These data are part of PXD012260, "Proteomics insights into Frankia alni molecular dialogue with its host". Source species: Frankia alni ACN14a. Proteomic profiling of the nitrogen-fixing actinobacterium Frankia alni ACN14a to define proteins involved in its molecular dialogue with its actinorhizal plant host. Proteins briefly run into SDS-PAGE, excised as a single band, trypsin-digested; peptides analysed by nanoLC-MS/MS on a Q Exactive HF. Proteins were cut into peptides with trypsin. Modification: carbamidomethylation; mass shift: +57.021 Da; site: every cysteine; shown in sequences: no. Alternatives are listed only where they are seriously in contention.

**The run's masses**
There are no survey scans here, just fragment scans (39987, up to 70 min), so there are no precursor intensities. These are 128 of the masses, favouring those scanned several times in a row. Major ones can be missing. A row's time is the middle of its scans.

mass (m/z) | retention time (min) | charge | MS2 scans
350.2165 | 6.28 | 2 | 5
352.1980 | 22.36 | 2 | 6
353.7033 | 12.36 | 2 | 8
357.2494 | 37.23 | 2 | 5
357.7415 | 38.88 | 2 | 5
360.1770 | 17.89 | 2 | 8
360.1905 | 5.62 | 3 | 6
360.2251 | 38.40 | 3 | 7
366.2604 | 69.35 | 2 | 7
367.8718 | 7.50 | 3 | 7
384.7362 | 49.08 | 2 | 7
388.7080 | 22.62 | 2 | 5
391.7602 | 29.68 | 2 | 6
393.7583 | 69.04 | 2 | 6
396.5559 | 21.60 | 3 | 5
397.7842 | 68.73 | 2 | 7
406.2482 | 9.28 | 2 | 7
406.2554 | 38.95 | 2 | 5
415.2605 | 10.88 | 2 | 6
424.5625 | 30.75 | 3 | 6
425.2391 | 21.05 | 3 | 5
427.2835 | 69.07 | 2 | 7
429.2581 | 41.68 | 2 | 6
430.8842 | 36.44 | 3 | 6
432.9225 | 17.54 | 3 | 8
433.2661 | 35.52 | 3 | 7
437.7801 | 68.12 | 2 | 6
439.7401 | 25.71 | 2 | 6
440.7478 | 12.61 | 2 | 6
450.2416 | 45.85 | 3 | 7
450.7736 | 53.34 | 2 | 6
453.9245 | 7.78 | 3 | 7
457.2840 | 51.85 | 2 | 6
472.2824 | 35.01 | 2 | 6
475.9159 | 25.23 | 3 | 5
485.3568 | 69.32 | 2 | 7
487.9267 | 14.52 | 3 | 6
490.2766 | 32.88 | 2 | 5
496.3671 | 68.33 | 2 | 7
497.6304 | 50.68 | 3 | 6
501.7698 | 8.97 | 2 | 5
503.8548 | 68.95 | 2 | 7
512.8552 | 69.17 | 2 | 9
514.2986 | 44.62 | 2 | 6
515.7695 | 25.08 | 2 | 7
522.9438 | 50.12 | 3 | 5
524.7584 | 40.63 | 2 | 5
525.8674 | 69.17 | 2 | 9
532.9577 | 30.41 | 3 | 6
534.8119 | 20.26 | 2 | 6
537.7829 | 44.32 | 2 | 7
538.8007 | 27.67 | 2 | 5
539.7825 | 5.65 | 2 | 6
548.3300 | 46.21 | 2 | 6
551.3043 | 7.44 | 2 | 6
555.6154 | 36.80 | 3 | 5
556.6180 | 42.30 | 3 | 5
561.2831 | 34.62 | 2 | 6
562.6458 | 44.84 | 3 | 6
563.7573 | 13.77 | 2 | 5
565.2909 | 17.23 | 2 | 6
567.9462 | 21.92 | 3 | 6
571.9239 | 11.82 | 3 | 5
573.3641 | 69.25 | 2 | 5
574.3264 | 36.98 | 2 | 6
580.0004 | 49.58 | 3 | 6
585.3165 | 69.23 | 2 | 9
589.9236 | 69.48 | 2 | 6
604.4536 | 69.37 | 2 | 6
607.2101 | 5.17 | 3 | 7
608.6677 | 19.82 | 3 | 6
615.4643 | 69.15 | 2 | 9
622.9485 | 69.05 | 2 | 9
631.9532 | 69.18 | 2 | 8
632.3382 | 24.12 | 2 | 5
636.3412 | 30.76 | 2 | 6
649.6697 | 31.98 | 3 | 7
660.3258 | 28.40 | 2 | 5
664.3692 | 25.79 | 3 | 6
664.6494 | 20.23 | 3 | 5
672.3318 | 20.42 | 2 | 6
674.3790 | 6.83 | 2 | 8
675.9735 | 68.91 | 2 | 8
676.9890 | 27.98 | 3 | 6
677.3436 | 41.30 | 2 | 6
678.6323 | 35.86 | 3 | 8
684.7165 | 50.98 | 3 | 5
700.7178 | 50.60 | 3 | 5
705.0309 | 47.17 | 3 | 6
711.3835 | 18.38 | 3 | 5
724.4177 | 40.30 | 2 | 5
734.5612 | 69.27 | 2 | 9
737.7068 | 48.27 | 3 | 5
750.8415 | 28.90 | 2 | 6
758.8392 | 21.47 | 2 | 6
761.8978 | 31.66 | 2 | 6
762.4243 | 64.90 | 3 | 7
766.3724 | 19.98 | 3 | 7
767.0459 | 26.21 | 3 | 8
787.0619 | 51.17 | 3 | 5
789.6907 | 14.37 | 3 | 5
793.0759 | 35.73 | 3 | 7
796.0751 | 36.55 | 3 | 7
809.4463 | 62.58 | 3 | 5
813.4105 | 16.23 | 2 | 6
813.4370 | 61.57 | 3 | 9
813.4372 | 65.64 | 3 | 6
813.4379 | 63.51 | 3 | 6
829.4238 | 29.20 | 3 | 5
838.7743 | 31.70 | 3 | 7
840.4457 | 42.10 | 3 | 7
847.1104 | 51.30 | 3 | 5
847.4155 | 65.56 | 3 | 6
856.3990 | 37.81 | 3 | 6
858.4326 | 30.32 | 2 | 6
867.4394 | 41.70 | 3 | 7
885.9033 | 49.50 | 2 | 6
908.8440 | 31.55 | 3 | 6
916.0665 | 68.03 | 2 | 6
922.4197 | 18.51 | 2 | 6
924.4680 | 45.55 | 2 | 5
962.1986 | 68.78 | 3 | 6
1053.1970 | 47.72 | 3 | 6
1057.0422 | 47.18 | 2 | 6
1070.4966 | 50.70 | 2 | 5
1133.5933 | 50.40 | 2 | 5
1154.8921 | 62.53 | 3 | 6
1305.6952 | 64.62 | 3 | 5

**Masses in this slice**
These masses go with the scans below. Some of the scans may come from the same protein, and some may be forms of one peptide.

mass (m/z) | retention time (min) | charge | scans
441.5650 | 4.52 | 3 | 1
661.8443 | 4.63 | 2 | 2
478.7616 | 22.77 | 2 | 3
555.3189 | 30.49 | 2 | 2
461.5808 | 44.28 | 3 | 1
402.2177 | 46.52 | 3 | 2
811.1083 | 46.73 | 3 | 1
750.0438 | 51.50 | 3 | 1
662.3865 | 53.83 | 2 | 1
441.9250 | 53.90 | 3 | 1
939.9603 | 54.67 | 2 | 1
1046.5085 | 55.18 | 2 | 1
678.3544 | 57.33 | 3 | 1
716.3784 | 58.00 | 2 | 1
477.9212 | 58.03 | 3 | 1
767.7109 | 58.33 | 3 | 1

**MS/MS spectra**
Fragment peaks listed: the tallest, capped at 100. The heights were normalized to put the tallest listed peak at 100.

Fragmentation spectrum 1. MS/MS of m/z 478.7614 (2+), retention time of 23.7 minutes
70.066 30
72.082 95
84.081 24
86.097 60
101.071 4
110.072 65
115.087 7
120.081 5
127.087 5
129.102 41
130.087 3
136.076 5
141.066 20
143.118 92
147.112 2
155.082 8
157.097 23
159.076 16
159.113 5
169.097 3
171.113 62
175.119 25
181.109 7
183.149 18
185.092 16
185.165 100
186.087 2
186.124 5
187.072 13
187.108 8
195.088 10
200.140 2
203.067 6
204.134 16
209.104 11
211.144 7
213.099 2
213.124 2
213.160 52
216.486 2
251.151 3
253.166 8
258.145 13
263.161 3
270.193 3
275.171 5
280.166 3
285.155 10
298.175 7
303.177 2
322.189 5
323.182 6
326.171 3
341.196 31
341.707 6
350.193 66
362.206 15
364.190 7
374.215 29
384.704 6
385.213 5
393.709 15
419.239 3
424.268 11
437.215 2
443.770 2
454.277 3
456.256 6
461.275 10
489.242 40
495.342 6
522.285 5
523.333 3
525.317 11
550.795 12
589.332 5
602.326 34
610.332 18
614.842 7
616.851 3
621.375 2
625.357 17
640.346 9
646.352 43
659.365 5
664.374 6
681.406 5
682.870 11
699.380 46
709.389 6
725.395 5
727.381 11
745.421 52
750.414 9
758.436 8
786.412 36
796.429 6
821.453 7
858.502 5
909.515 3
Shortlist:
- AVSPLDAQR, probability 0.99
From: Dehydrogenase (FRAAL0440, Q0RTI3)
Peak labels: 70.066 Imm-P | 72.082 Imm-V | 86.097 Imm-L/I | 101.071 Imm-Q | 143.118 a2 | 157.097 int(SP-CO) | 159.076 int(DA-CO) | 159.113 int(VS-CO) | 169.097 int(VS-H2O) | 171.113 b2 | 175.119 y1 | 183.149 int(PL-CO) | 185.092 int(SP) | 187.072 int(DA) | 187.108 int(VS) | 211.144 int(PL) | 258.145 b3 | 280.166 int(SPL-H2O) | 298.175 int(SPL) | 303.177 y2 | 326.171 int(PLD) | 350.193 y6++ | 374.215 y3 | 384.704 y7-H2O++ | 393.709 y7++ | 489.242 y4 | 602.326 y5 | 699.380 y6 | 786.412 y7
Probable co-eluting peptide: VLVGQVSGAK [z=2] - 147.112 y1 | 213.160 b2 | 275.171 y3 | 362.206 y4 | 461.275 y5 | 589.332 y6 | 646.352 y7 | 745.421 y8 | 858.502 y9

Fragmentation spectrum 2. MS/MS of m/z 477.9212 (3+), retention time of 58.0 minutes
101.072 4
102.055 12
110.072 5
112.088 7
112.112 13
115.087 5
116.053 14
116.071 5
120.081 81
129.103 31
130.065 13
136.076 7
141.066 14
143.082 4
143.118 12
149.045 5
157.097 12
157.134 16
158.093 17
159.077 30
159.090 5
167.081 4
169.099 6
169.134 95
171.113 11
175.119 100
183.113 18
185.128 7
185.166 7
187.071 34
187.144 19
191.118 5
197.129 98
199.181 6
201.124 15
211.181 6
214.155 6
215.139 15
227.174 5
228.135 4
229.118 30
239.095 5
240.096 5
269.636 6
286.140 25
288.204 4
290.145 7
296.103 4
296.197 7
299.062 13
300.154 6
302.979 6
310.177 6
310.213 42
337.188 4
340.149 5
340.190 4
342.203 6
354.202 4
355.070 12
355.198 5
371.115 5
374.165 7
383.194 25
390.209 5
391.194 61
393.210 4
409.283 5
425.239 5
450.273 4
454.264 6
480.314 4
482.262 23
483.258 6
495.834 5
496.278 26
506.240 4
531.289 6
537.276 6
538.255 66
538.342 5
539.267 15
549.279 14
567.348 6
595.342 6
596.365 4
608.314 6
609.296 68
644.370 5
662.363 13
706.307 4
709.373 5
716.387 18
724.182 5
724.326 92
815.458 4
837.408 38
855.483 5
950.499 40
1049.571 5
Shortlist:
- ADVPVLLDAFTDR, probability 0.99
From: Dehydrogenase (FRAAL0440, Q0RTI3)
Peak labels: 112.088 Imm-R-NH3 | 120.081 Imm-F | 158.093 y1-NH3 | 159.077 a2 | 169.134 int(VP-CO) | 175.119 y1 | 187.071 b2 | 197.129 int(VP) | 199.181 int(LL-CO) | 201.124 int(LD-CO) | 227.174 int(LL) | 229.118 int(LD) | 269.636 y4++ | 286.140 b3 | 290.145 y2 | 296.197 int(VPV) | 300.154 int(LDA) | 310.213 int(PVL) | 342.203 int(LLD) | 355.198 a4 | 374.165 y3-NH3 | 383.194 b4 | 391.194 y3 | 409.283 int(VPVL) | 454.264 a5 | 482.262 b5 | 538.255 y4 | 567.348 a6 | 595.342 b6 | 609.296 y5 | 706.307 y6-H2O | 724.326 y6 | 837.408 y7 | 950.499 y8 | 1049.571 y9

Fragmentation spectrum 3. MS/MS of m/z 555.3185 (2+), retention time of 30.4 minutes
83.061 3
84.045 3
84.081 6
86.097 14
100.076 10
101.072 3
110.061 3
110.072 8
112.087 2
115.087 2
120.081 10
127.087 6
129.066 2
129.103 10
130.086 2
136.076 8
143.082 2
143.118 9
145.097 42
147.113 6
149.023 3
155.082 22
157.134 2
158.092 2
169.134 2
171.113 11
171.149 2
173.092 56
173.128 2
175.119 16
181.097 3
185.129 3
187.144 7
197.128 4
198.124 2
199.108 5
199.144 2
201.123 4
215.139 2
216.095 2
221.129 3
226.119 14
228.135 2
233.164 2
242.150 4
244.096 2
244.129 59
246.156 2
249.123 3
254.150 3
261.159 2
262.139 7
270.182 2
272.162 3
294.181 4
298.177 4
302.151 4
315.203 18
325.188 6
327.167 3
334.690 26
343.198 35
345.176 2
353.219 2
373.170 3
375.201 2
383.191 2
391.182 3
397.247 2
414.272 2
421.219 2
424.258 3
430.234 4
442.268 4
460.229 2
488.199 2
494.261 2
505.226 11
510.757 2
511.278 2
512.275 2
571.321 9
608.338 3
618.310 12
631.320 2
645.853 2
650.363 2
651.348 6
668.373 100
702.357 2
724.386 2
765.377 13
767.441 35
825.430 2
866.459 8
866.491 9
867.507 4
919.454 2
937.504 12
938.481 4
Shortlist:
- TAAVVPPVAER, probability 0.99
From: Dehydrogenase (FRAAL0440, Q0RTI3)
Peak labels: 84.045 Imm-E-H2O | 112.087 Imm-R-NH3 | 115.087 int(AA-CO) | 143.082 int(AA) | 143.118 int(AV-CO) | 145.097 a2 | 155.082 b2-H2O | 158.092 y1-NH3 | 169.134 int(VP-CO) | 171.113 int(AV) | 171.149 int(VV-CO) | 173.092 b2 | 175.119 y1 | 197.128 int(VP) | 199.144 int(VV) | 226.119 b3-H2O | 242.150 int(AAV) | 244.129 b3 | 270.182 int(AVV) | 294.181 int(VPP) | 315.203 a4 | 325.188 b4-H2O | 334.690 y6++ | 343.198 b4 | 375.201 y3 | 414.272 a5 | 424.258 b5-H2O | 442.268 b5 | 494.261 int(PPVAE) | 571.321 y5 | 650.363 y6-H2O | 651.348 y6-NH3 | 668.373 y6 | 767.441 y7
Probable co-eluting peptide: ATATFLNEDK [z=2] - 147.113 y1 | 262.139 y2 | 345.176 b4 | 391.182 y3 | 505.226 y4 | 618.310 y5 | 765.377 y6

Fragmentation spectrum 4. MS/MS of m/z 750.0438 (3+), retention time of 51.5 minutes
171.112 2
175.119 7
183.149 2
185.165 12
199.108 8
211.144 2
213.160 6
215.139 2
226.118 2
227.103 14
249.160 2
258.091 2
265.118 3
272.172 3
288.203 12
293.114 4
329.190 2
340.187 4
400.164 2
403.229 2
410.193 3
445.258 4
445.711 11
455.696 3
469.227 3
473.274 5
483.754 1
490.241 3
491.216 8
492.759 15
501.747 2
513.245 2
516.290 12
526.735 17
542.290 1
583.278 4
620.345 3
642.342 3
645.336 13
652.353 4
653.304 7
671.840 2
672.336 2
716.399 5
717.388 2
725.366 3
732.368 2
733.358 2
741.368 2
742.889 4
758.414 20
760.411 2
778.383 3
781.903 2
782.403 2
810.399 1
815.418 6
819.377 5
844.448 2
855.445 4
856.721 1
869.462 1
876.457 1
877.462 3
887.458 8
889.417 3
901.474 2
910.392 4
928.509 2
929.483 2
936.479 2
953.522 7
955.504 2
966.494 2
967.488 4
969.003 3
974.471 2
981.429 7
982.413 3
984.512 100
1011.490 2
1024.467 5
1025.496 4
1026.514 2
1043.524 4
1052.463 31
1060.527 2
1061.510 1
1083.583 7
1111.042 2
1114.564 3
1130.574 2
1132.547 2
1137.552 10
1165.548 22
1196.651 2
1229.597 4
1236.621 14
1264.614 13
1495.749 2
Shortlist:
- RFGEYPCAALVPEIEAGNVR, probability 0.99
From: Dehydrogenase (FRAAL0440, Q0RTI3)
Peak labels: 175.119 y1 | 185.165 int(LV-CO) | 199.108 int(PE-CO) | 213.160 int(LV) | 227.103 int(PE) | 258.091 int(PC) | 265.118 int(EY-CO) | 293.114 int(EY) | 340.187 int(PEI) | 400.164 int(PCAA) | 455.696 b7++ | 469.227 int(PEIE) | 483.754 y9-H2O++ | 490.241 b4 | 491.216 b8++ | 492.759 y9++ | 516.290 y5 | 526.735 b9++ | 542.290 y10++ | 583.278 b10++ | 645.336 y6 | 653.304 b5 | 672.336 b12-H2O++ | 741.368 y14-NH3++ | 758.414 y7 | 887.458 y8 | 910.392 b7 | 966.494 y9-H2O | 967.488 y9-NH3 | 981.429 b8 | 984.512 y9 | 1024.467 a9 | 1052.463 b9 | 1083.583 y10 | 1137.552 a10 | 1165.548 b10 | 1236.621 a11 | 1264.614 b11

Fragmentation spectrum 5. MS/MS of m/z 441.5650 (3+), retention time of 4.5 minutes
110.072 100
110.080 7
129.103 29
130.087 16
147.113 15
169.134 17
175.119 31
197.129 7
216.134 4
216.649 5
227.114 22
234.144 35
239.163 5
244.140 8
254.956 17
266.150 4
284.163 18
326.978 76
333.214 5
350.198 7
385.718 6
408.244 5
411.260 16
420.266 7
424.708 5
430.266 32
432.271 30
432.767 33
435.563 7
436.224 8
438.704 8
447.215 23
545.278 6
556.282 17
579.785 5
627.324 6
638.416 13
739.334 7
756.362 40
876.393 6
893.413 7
Shortlist:
- QVRGDAEHPVSK, probability 0.99
From: Dehydrogenase (FRAAL0440, Q0RTI3)
Peak labels: 110.072 Imm-H | 129.103 y1-H2O | 130.087 y1-NH3 | 147.113 y1 | 169.134 int(PV-CO) | 197.129 int(PV) | 216.134 y2-H2O | 234.144 y2 | 284.163 y5++ | 333.214 y3 | 430.266 y4 | 435.563 precursor-H2O+++ | 438.704 b8-NH3++ | 447.215 b8++ | 545.278 b10++ | 556.282 b5 | 579.785 b11-H2O++ | 627.324 b6 | 739.334 b7-NH3 | 756.362 b7 | 876.393 b8-NH3 | 893.413 b8

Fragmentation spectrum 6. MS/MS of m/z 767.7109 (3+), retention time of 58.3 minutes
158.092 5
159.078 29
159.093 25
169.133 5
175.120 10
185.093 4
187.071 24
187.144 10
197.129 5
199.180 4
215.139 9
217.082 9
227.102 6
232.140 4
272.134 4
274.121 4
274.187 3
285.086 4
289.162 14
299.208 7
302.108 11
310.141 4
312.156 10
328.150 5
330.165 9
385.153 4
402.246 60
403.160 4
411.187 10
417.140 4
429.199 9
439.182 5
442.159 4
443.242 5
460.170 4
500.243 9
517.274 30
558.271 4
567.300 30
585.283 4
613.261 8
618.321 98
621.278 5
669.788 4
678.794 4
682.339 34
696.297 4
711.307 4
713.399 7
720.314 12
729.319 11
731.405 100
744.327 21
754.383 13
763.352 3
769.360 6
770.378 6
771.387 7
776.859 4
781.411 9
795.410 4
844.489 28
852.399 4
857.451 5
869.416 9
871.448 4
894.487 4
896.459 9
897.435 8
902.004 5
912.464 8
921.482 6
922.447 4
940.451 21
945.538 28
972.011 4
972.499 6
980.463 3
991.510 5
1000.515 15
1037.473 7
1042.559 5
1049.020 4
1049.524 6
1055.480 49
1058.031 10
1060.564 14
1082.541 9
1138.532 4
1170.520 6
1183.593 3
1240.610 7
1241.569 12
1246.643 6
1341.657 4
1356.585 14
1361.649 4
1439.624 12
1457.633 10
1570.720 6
Shortlist:
- DADGTQRPVDWDTLLTDLGGR, probability 0.99
From: Dehydrogenase (FRAAL0440, Q0RTI3)
Peak labels: 158.092 y1-NH3 | 159.078 a2 | 159.093 Imm-W | 169.133 int(PV-CO) | 175.120 y1 | 187.071 b2 | 187.144 int(TL-CO) | 197.129 int(PV) | 215.139 int(TL) | 217.082 int(DT) | 232.140 y2 | 272.134 y3-NH3 | 289.162 y3 | 312.156 int(PVD) | 330.165 int(DTL) | 385.153 int(WDT-H2O) | 402.246 y4 | 403.160 int(WDT) | 417.140 int(DWD) | 442.159 b5-H2O | 460.170 b5 | 500.243 y5-NH3 | 517.274 y5 | 613.261 int(PVDWD) | 618.321 y6 | 621.278 b11++ | 669.788 b12-H2O++ | 678.794 b12++ | 713.399 y7-H2O | 720.314 b13-H2O++ | 729.319 b13++ | 731.405 y7 | 744.327 b7 | 776.859 b14-H2O++ | 844.489 y8 | 857.451 y15++ | 921.482 y16++ | 922.447 b9-H2O | 940.451 b9 | 945.538 y9 | 972.011 y17++ | 991.510 y18-H2O++ | 1000.515 y18++ | 1037.473 b10-H2O | 1042.559 y10-H2O | 1049.020 y19-H2O++ | 1049.524 y19-NH3++ | 1055.480 b10 | 1058.031 y19++ | 1060.564 y10 | 1246.643 y11 | 1356.585 b12 | 1439.624 b13-H2O | 1457.633 b13 | 1570.720 b14

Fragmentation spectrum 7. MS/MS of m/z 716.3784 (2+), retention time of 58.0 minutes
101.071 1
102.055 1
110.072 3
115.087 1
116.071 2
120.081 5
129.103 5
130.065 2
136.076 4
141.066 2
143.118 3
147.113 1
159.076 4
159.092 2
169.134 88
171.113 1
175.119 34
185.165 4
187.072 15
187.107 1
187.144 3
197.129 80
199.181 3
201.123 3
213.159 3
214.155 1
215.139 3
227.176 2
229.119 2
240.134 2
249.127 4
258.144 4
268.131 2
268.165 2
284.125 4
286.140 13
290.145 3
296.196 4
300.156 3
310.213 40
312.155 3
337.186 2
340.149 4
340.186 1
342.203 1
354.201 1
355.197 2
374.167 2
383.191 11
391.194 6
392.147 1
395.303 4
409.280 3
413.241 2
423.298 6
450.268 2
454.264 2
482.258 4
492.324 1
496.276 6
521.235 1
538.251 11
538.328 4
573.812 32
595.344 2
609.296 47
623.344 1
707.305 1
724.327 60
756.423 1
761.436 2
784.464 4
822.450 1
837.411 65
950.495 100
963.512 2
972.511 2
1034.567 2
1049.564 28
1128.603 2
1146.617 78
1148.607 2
The same neutral mass as scan 2, in a different charge state and at about the same time. Shared peaks include scan 2's y1, y2, y3, y5, y6, y7, y8 and y9.
Shortlist:
- ADVPVLLDAFTDR, probability 0.99
From: Dehydrogenase (FRAAL0440, Q0RTI3)
Peak labels: 120.081 Imm-F | 159.076 a2 | 169.134 int(VP-CO) | 175.119 y1 | 185.165 int(VL-CO) | 187.072 b2 | 197.129 int(VP) | 199.181 int(LL-CO) | 201.123 int(LD-CO) | 213.159 int(VL) | 227.176 int(LL) | 229.119 int(LD) | 258.144 a3 | 268.131 b3-H2O | 286.140 b3 | 290.145 y2 | 296.196 int(VPV) | 300.156 int(LDA) | 310.213 int(PVL) | 312.155 int(DVP) | 342.203 int(LLD) | 355.197 a4 | 374.167 y3-NH3 | 383.191 b4 | 391.194 y3 | 409.280 int(VPVL) | 413.241 int(LLDA) | 423.298 int(PVLL) | 454.264 a5 | 482.258 b5 | 521.235 y4-NH3 | 538.328 int(PVLLD) | 573.812 y10++ | 595.344 b6 | 609.296 y5 | 623.344 y11++ | 707.305 y6-NH3 | 724.327 y6 | 837.411 y7 | 950.495 y8 | 1049.564 y9 | 1128.603 y10-H2O | 1146.617 y10

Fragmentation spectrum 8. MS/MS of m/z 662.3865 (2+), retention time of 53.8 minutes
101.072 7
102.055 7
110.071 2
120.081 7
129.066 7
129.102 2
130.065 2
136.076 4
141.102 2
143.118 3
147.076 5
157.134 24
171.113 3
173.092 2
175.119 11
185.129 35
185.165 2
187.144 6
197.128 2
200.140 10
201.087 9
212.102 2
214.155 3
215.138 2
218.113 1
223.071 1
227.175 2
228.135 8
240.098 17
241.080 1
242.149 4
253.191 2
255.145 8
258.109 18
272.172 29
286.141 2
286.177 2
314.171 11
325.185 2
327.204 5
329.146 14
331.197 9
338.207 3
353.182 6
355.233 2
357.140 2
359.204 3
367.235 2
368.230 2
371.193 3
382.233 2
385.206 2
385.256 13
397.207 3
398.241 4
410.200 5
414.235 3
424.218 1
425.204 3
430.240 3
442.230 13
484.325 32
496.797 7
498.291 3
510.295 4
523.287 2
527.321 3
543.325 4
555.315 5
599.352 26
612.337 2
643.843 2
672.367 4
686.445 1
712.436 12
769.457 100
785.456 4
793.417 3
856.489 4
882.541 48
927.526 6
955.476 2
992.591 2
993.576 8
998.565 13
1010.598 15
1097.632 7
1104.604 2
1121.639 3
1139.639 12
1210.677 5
Shortlist:
- LAEQLGLDVLPR, probability 0.99
From: Dehydrogenase (FRAAL0440, Q0RTI3)
Peak labels: 101.072 Imm-Q | 102.055 Imm-E | 143.118 int(LG-CO) | 157.134 a2 | 171.113 int(LG) | 173.092 int(AE-CO) | 175.119 y1 | 185.129 b2 | 201.087 int(AE) | 214.155 int(QL-CO) | 240.098 int(EQ-H2O) | 242.149 int(QL) | 255.145 y2-NH3 | 258.109 int(EQ) | 272.172 y2 | 286.141 int(GLD) | 286.177 a3 | 314.171 b3 | 329.146 int(AEQ) | 353.182 int(EQL-H2O) | 368.230 y3-NH3 | 371.193 int(EQL) | 385.206 int(GLDV) | 385.256 y3 | 414.235 a4 | 424.218 b4-H2O | 425.204 b4-NH3 | 442.230 b4 | 484.325 y4 | 496.797 y9-H2O++ | 527.321 a5 | 555.315 b5 | 599.352 y5 | 612.337 b6 | 712.436 y6 | 769.457 y7 | 882.541 y8 | 992.591 y9-H2O | 993.576 y9-NH3 | 1010.598 y9 | 1121.639 y10-H2O | 1139.639 y10 | 1210.677 y11
Probable co-eluting peptide: NLVAAALEIAPSR [z=2] - 228.135 b2 | 327.204 b3 | 359.204 y3 | 398.241 b4 | 430.240 y4 | 543.325 y5 | 672.367 y6 | 785.456 y7 | 856.489 y8 | 927.526 y9 | 998.565 y10 | 1097.632 y11

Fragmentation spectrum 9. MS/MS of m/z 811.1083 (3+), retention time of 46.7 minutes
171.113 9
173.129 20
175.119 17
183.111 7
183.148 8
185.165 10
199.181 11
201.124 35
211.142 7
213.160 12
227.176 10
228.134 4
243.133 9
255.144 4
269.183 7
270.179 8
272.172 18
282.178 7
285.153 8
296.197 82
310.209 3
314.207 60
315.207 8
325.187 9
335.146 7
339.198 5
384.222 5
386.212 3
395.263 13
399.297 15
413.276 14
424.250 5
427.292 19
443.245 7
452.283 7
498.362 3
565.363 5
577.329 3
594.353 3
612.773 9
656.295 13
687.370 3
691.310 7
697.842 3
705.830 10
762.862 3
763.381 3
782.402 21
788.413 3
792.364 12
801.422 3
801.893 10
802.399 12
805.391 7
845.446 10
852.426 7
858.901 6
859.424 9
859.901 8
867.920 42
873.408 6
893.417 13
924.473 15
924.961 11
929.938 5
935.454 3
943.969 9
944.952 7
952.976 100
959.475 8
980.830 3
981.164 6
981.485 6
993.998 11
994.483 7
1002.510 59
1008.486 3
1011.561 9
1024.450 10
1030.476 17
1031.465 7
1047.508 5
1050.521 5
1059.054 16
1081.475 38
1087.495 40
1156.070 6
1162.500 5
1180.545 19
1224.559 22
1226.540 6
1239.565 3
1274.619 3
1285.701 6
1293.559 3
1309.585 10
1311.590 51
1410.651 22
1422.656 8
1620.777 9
Shortlist:
- LSLLVGINPIVSHGHTTSMSNPR at M+1, probability 0.99
From: Dehydrogenase (FRAAL0440, Q0RTI3)
Peak labels: 171.113 int(GI) | 173.129 a2 | 175.119 y1 | 183.111 b2-H2O | 183.148 int(PI-CO) | 185.165 int(LV-CO) | 199.181 int(LL-CO) | 201.124 b2 | 211.142 int(PI) | 213.160 int(LV) | 227.176 int(LL) | 228.134 int(IN) | 255.144 y2-NH3 | 272.172 y2 | 296.197 b3-H2O | 314.207 b3 | 325.187 int(INP) | 384.222 int(VGIN) | 386.212 y3 | 399.297 a4 | 413.276 int(SLLV) | 427.292 b4 | 565.363 b6-H2O | 612.773 y11++ | 656.295 y12++ | 691.310 y6 | 705.830 y13++ | 792.364 y7 | 801.893 y15-H2O++ | 802.399 y15-NH3++ | 867.920 y16++ | 893.417 y8 | 924.473 y17++ | 943.969 y18-H2O++ | 952.976 y18++ | 993.998 y19-NH3++ | 1002.510 y19++ | 1030.476 y9 | 1050.521 y20-NH3++ | 1059.054 y20++ | 1087.495 y10 | 1224.559 y11 | 1293.559 y12-H2O | 1311.590 y12 | 1410.651 y13 | 1620.777 y15

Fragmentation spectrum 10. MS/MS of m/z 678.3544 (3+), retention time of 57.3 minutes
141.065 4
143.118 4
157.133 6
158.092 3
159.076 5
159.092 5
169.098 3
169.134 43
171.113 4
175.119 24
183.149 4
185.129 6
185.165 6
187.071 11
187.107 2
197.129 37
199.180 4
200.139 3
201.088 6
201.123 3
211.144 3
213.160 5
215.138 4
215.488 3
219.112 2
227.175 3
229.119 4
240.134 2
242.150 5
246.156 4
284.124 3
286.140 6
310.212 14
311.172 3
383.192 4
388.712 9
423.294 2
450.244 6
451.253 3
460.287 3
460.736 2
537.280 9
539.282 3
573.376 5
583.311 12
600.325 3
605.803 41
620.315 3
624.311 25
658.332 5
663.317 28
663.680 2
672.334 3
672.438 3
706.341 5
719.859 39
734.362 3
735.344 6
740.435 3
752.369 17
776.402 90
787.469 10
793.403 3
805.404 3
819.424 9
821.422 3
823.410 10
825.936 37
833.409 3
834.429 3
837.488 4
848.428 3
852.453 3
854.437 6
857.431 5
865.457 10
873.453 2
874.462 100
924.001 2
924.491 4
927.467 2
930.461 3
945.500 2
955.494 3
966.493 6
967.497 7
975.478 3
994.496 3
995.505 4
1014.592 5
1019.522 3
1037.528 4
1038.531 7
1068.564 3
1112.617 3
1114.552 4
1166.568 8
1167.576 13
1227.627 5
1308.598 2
Compared with scan 7, this peptide measures about 601.30 Da heavier. The peaks in common include that scan's b2, b3, b4 and y1. Moved by the same mass, divided by the ion's charge: that scan's y10++ to 874.462 (y15++ here), y11++ to 924.001 (y16++ here).
Shortlist:
- ADVPVLLDAFTDRVMSQR, probability 0.99
From: Dehydrogenase (FRAAL0440, Q0RTI3)
Peak labels: 158.092 y1-NH3 | 159.076 a2 | 169.134 int(VP-CO) | 175.119 y1 | 185.165 int(VL-CO) | 187.071 b2 | 197.129 int(VP) | 199.180 int(LL-CO) | 201.123 int(LD-CO) | 213.160 int(VL) | 219.112 int(AF) | 227.175 int(LL) | 229.119 int(LD) | 286.140 b3 | 310.212 int(PVL) | 383.192 b4 | 388.712 y6++ | 423.294 int(PVLL) | 583.311 y15+++ | 605.803 y10++ | 620.315 y5 | 663.317 y11++ | 719.859 y12++ | 776.402 y13++ | 825.936 y14++ | 857.431 b16-NH3++ | 865.457 y15-H2O++ | 874.462 y15++ | 924.001 y16++ | 1308.598 y11-NH3
Probable co-eluting peptide: WGEHTLVPVNIDVLLATR [z=3] - 460.287 y4 | 573.376 y5 | 672.438 y6 | 787.469 y7 | 823.410 b7 | 1014.592 y9

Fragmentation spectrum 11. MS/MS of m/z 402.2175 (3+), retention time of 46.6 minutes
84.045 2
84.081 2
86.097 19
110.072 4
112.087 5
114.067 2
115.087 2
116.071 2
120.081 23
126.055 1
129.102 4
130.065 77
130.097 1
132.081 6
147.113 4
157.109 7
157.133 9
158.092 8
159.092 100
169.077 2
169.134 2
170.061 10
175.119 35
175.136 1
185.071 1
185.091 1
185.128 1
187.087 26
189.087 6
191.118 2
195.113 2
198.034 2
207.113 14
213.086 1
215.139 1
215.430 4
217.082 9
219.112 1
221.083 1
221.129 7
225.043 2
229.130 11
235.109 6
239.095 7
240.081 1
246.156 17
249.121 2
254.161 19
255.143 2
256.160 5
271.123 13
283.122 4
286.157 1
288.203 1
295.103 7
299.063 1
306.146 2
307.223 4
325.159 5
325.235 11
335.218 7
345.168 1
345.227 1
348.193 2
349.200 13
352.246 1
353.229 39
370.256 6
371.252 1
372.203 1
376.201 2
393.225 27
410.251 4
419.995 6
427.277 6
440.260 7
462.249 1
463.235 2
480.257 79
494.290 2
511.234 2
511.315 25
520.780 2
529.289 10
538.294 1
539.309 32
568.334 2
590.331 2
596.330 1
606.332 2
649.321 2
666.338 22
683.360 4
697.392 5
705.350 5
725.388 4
Shortlist:
- RPVWWSFAR, probability 0.99
From: Dehydrogenase (FRAAL0440, Q0RTI3)
Peak labels: 112.087 Imm-R-NH3 | 120.081 Imm-F | 157.109 y1-H2O | 158.092 y1-NH3 | 159.092 Imm-W | 175.119 y1 | 191.118 int(FA-CO) | 207.113 int(SF-CO) | 219.112 int(FA) | 229.130 y2-NH3 | 235.109 int(SF) | 246.156 y2 | 254.161 b2 | 286.157 int(VW) | 306.146 int(SFA) | 325.159 y5-NH3++ | 325.235 a3 | 335.218 b3-H2O | 353.229 b3 | 376.201 y3-NH3 | 393.225 y3 | 462.249 y4-H2O | 463.235 y4-NH3 | 480.257 y4 | 511.315 a4 | 539.309 b4 | 666.338 y5 | 697.392 a5 | 725.388 b5

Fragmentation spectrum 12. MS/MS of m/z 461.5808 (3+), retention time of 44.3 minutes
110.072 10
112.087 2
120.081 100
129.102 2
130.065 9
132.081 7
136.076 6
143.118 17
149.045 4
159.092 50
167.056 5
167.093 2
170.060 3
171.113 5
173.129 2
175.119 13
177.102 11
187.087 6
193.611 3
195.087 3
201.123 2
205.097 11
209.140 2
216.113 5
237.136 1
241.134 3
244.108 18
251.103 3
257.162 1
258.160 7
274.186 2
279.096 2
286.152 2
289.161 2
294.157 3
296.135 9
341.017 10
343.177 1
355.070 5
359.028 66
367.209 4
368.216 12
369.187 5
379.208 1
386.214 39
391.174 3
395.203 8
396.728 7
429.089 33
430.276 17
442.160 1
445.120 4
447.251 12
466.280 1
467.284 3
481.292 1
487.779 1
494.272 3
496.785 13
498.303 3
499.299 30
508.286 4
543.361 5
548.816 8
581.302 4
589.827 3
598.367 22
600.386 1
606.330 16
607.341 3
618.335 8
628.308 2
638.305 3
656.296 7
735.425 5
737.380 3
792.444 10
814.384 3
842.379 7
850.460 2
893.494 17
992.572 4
Shortlist:
- FGWVTGHVLPGGR, probability 0.99
From: Dehydrogenase (FRAAL0440, Q0RTI3)
Peak labels: 110.072 Imm-H | 112.087 Imm-R-NH3 | 120.081 Imm-F | 159.092 Imm-W | 167.093 int(GH-CO) | 173.129 int(VT-CO) | 175.119 y1 | 177.102 a2 | 187.087 b2-H2O | 193.611 y4++ | 195.087 int(GH) | 201.123 int(VT) | 205.097 b2 | 209.140 int(HV-CO) | 216.113 int(GW-CO) | 237.136 int(HV) | 244.108 int(GW) | 289.161 y3 | 294.157 int(GHV) | 296.135 int(TGH) | 343.177 int(GWV) | 368.216 y7++ | 369.187 y4-NH3 | 386.214 y4 | 391.174 b3 | 395.203 int(VTGH) | 396.728 y8++ | 447.251 y9++ | 487.779 y10-H2O++ | 496.785 y10++ | 499.299 y5 | 589.827 y11++ | 598.367 y6 | 618.335 y12++ | 735.425 y7 | 792.444 y8 | 893.494 y9 | 992.572 y10

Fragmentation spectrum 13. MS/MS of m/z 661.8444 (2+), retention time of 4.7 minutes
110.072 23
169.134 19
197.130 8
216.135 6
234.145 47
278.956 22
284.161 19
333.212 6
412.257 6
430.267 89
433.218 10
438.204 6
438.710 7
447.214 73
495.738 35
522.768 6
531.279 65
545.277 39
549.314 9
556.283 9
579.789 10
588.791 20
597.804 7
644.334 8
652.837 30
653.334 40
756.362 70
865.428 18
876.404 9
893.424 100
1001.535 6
Same neutral mass as scan 5, at another charge and at about the same time. The peaks in common include that scan's b5, b7, b8, b8++, b10++, y2, y3 and y4.
Shortlist:
- QVRGDAEHPVSK, probability 0.99
From: Dehydrogenase (FRAAL0440, Q0RTI3)
Peak labels: 110.072 Imm-H | 169.134 int(PV-CO) | 197.130 int(PV) | 216.135 y2-H2O | 234.145 y2 | 284.161 int(PVS) | 333.212 y3 | 412.257 y4-H2O | 430.267 y4 | 438.204 b8-H2O++ | 447.214 b8++ | 495.738 b9++ | 545.277 b10++ | 549.314 y5-H2O | 556.283 b5 | 579.789 b11-H2O++ | 588.791 b11++ | 597.804 y11++ | 652.837 precursor-H2O++ | 653.334 precursor-NH3++ | 756.362 b7 | 865.428 a8 | 876.404 b8-NH3 | 893.424 b8

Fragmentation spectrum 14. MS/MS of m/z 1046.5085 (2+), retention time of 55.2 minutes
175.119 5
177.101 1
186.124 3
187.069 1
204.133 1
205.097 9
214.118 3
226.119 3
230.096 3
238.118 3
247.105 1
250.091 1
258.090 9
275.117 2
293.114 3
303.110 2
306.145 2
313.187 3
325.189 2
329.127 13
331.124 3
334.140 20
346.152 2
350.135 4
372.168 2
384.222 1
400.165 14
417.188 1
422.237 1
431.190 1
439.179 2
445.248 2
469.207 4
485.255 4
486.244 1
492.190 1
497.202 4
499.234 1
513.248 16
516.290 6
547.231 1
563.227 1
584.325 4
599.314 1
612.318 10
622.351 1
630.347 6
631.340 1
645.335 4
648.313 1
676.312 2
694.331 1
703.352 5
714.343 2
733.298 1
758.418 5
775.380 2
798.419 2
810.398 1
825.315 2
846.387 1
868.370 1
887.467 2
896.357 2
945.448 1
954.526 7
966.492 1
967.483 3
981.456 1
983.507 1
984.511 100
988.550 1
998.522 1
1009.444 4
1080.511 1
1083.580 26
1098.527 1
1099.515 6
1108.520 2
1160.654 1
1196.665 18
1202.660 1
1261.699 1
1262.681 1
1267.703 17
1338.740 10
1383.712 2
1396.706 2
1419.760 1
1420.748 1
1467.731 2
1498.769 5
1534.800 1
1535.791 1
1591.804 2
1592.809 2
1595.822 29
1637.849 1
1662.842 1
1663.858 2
Relative to scan 4, the neutral mass is about 156.11 Da lighter. Recurring here: scan 4's y1, y5, y6, y7, y8, y9 and y10. Shifted by that mass: scan 4's b4 to 334.140 (b3 here), b5 to 497.202 (b4 here), b9 to 896.357 (b8 here), b10 to 1009.444 (b9 here), b11 to 1108.520 (b10 here).
Shortlist:
- FGEYPCAALVPEIEAGNVR, probability 0.99
From: Dehydrogenase (FRAAL0440, Q0RTI3)
Peak labels: 175.119 y1 | 177.101 a2 | 186.124 int(NV-CO) | 187.069 int(GE) | 205.097 b2 | 214.118 int(NV) | 230.096 int(PC-CO) | 258.090 int(PC) | 293.114 int(EY) | 303.110 int(CAA) | 306.145 a3 | 329.127 int(PCA) | 334.140 b3 | 350.135 int(GEY) | 400.165 int(PCAA) | 445.248 y4 | 469.207 a4 | 492.190 int(YPCA) | 497.202 b4 | 513.248 int(PCAAL) | 516.290 y5 | 612.318 int(PCAALV) | 645.335 y6 | 758.418 y7 | 798.419 y15++ | 868.370 a8 | 887.467 y8 | 896.357 b8 | 966.492 y9-H2O | 967.483 y9-NH3 | 981.456 a9 | 984.511 y9 | 1009.444 b9 | 1083.580 y10 | 1108.520 b10 | 1196.665 y11 | 1267.703 y12 | 1338.740 y13 | 1498.769 y14 | 1595.822 y15

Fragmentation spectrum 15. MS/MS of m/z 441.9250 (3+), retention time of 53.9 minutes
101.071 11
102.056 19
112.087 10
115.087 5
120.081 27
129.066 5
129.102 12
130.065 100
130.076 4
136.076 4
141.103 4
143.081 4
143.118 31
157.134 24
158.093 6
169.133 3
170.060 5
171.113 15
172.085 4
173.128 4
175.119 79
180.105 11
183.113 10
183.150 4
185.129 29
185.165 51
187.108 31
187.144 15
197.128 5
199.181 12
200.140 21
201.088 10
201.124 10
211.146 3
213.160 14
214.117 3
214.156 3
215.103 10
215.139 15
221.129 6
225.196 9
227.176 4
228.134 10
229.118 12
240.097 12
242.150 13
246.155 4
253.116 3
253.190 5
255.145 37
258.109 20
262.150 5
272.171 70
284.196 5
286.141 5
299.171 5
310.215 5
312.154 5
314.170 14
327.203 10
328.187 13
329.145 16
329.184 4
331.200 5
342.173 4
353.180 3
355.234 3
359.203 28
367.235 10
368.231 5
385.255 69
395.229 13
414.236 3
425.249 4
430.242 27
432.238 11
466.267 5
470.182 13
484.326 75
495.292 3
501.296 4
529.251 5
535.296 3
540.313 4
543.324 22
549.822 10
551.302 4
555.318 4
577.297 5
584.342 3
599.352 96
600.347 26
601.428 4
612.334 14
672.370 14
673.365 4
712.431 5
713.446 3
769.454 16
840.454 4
The same neutral mass as scan 8, in a different charge state and at about the same time. Shared peaks include scan 8's b6, y1, y2, y3, y4, y5, y6 and y7.
Shortlist:
- LAEQLGLDVLPR, probability 0.99
From: Dehydrogenase (FRAAL0440, Q0RTI3)
Peak labels: 101.071 Imm-Q | 102.056 Imm-E | 112.087 Imm-R-NH3 | 157.134 a2 | 158.093 y1-NH3 | 175.119 y1 | 185.129 b2 | 255.145 y2-NH3 | 272.171 y2 | 284.196 int(LGL) | 286.141 int(GLD) | 299.171 int(QLG) | 310.215 int(VLP) | 314.170 b3 | 328.187 int(LDV) | 329.145 int(AEQ) | 368.231 y3-NH3 | 385.255 y3 | 484.326 y4 | 555.318 b5 | 584.342 a6 | 599.352 y5 | 612.334 b6 | 712.431 y6 | 769.454 y7 | 840.454 b8
Probable co-eluting peptide: NLVAAALEIAPSR [z=3] - 228.134 b2 | 262.150 y2 | 327.203 b3 | 359.203 y3 | 430.242 y4 | 540.313 b6 | 543.324 y5 | 672.370 y6

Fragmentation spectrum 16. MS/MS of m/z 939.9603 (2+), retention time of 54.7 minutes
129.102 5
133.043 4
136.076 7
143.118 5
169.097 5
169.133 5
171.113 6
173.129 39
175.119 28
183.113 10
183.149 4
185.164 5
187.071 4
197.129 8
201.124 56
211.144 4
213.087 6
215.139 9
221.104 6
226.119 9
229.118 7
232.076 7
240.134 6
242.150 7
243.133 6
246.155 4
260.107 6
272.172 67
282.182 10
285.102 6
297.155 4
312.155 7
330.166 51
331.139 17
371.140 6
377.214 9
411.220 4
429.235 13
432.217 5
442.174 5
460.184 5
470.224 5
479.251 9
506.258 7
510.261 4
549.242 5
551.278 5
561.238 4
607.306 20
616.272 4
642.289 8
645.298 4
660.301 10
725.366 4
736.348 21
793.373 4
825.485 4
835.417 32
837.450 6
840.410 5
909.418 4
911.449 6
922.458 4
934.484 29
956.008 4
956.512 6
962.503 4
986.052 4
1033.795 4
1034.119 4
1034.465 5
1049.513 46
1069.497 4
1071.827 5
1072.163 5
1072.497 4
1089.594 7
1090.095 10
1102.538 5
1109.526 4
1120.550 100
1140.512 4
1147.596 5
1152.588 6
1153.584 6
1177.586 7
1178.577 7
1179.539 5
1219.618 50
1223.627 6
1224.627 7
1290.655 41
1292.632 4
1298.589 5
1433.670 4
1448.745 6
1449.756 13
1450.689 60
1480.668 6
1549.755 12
Shortlist:
- SLEVCAVADVVETETTR, probability 0.99
From: Dehydrogenase (FRAAL0440, Q0RTI3)
Peak labels: 133.043 Imm-C(cam) | 143.118 int(AV-CO) | 171.113 int(AV) | 173.129 a2 | 175.119 y1 | 183.113 b2-H2O | 187.071 int(AD) | 201.124 b2 | 215.139 int(LE-CO) | 229.118 int(EV) | 232.076 int(CA) | 242.150 int(AVA) | 243.133 int(LE) | 260.107 int(VC) | 312.155 b3-H2O | 330.166 b3 | 377.214 y3 | 411.220 b4-H2O | 429.235 b4 | 460.184 int(EVCA) | 506.258 y4 | 607.306 y5 | 642.289 b6-H2O | 660.301 b6 | 736.348 y6 | 835.417 y7 | 934.484 y8 | 1049.513 y9 | 1102.538 y10-H2O | 1120.550 y10 | 1219.618 y11 | 1290.655 y12 | 1433.670 y13-NH3 | 1450.689 y13 | 1549.755 y14

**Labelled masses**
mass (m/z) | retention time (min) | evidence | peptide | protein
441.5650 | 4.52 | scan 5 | QVRGDAEHPVSK | Dehydrogenase (Q0RTI3)
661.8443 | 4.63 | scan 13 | QVRGDAEHPVSK | Dehydrogenase (Q0RTI3)
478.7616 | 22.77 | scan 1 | AVSPLDAQR | Dehydrogenase (Q0RTI3)
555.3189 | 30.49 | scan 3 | TAAVVPPVAER | Dehydrogenase (Q0RTI3)
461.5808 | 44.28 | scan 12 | FGWVTGHVLPGGR | Dehydrogenase (Q0RTI3)
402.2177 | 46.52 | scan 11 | RPVWWSFAR | Dehydrogenase (Q0RTI3)
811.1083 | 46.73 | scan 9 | LSLLVGINPIVSHGHTTSMSNPR at M+1 | Dehydrogenase (Q0RTI3)
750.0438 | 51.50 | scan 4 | RFGEYPCAALVPEIEAGNVR | Dehydrogenase (Q0RTI3)
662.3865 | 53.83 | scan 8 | LAEQLGLDVLPR | Dehydrogenase (Q0RTI3)
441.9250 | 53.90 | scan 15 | LAEQLGLDVLPR | Dehydrogenase (Q0RTI3)
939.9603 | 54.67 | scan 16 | SLEVCAVADVVETETTR | Dehydrogenase (Q0RTI3)
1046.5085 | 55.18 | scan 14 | FGEYPCAALVPEIEAGNVR | Dehydrogenase (Q0RTI3)
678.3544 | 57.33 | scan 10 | ADVPVLLDAFTDRVMSQR | Dehydrogenase (Q0RTI3)
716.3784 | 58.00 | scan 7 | ADVPVLLDAFTDR | Dehydrogenase (Q0RTI3)
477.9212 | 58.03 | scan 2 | ADVPVLLDAFTDR | Dehydrogenase (Q0RTI3)
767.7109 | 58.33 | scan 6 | DADGTQRPVDWDTLLTDLGGR | Dehydrogenase (Q0RTI3)

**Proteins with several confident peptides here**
- Scans 1, 2, 3, 4, 5, 6, 7, 8, 9, 10, 11, 12, 13, 14, 15 and 16: 13 peptides of Dehydrogenase (FRAAL0440, Q0RTI3). These scans cover residues 62-73, 100-120, 198-220, 291-299, 398-417, 442-458, 473-522 and 562-574 of its 715 residues.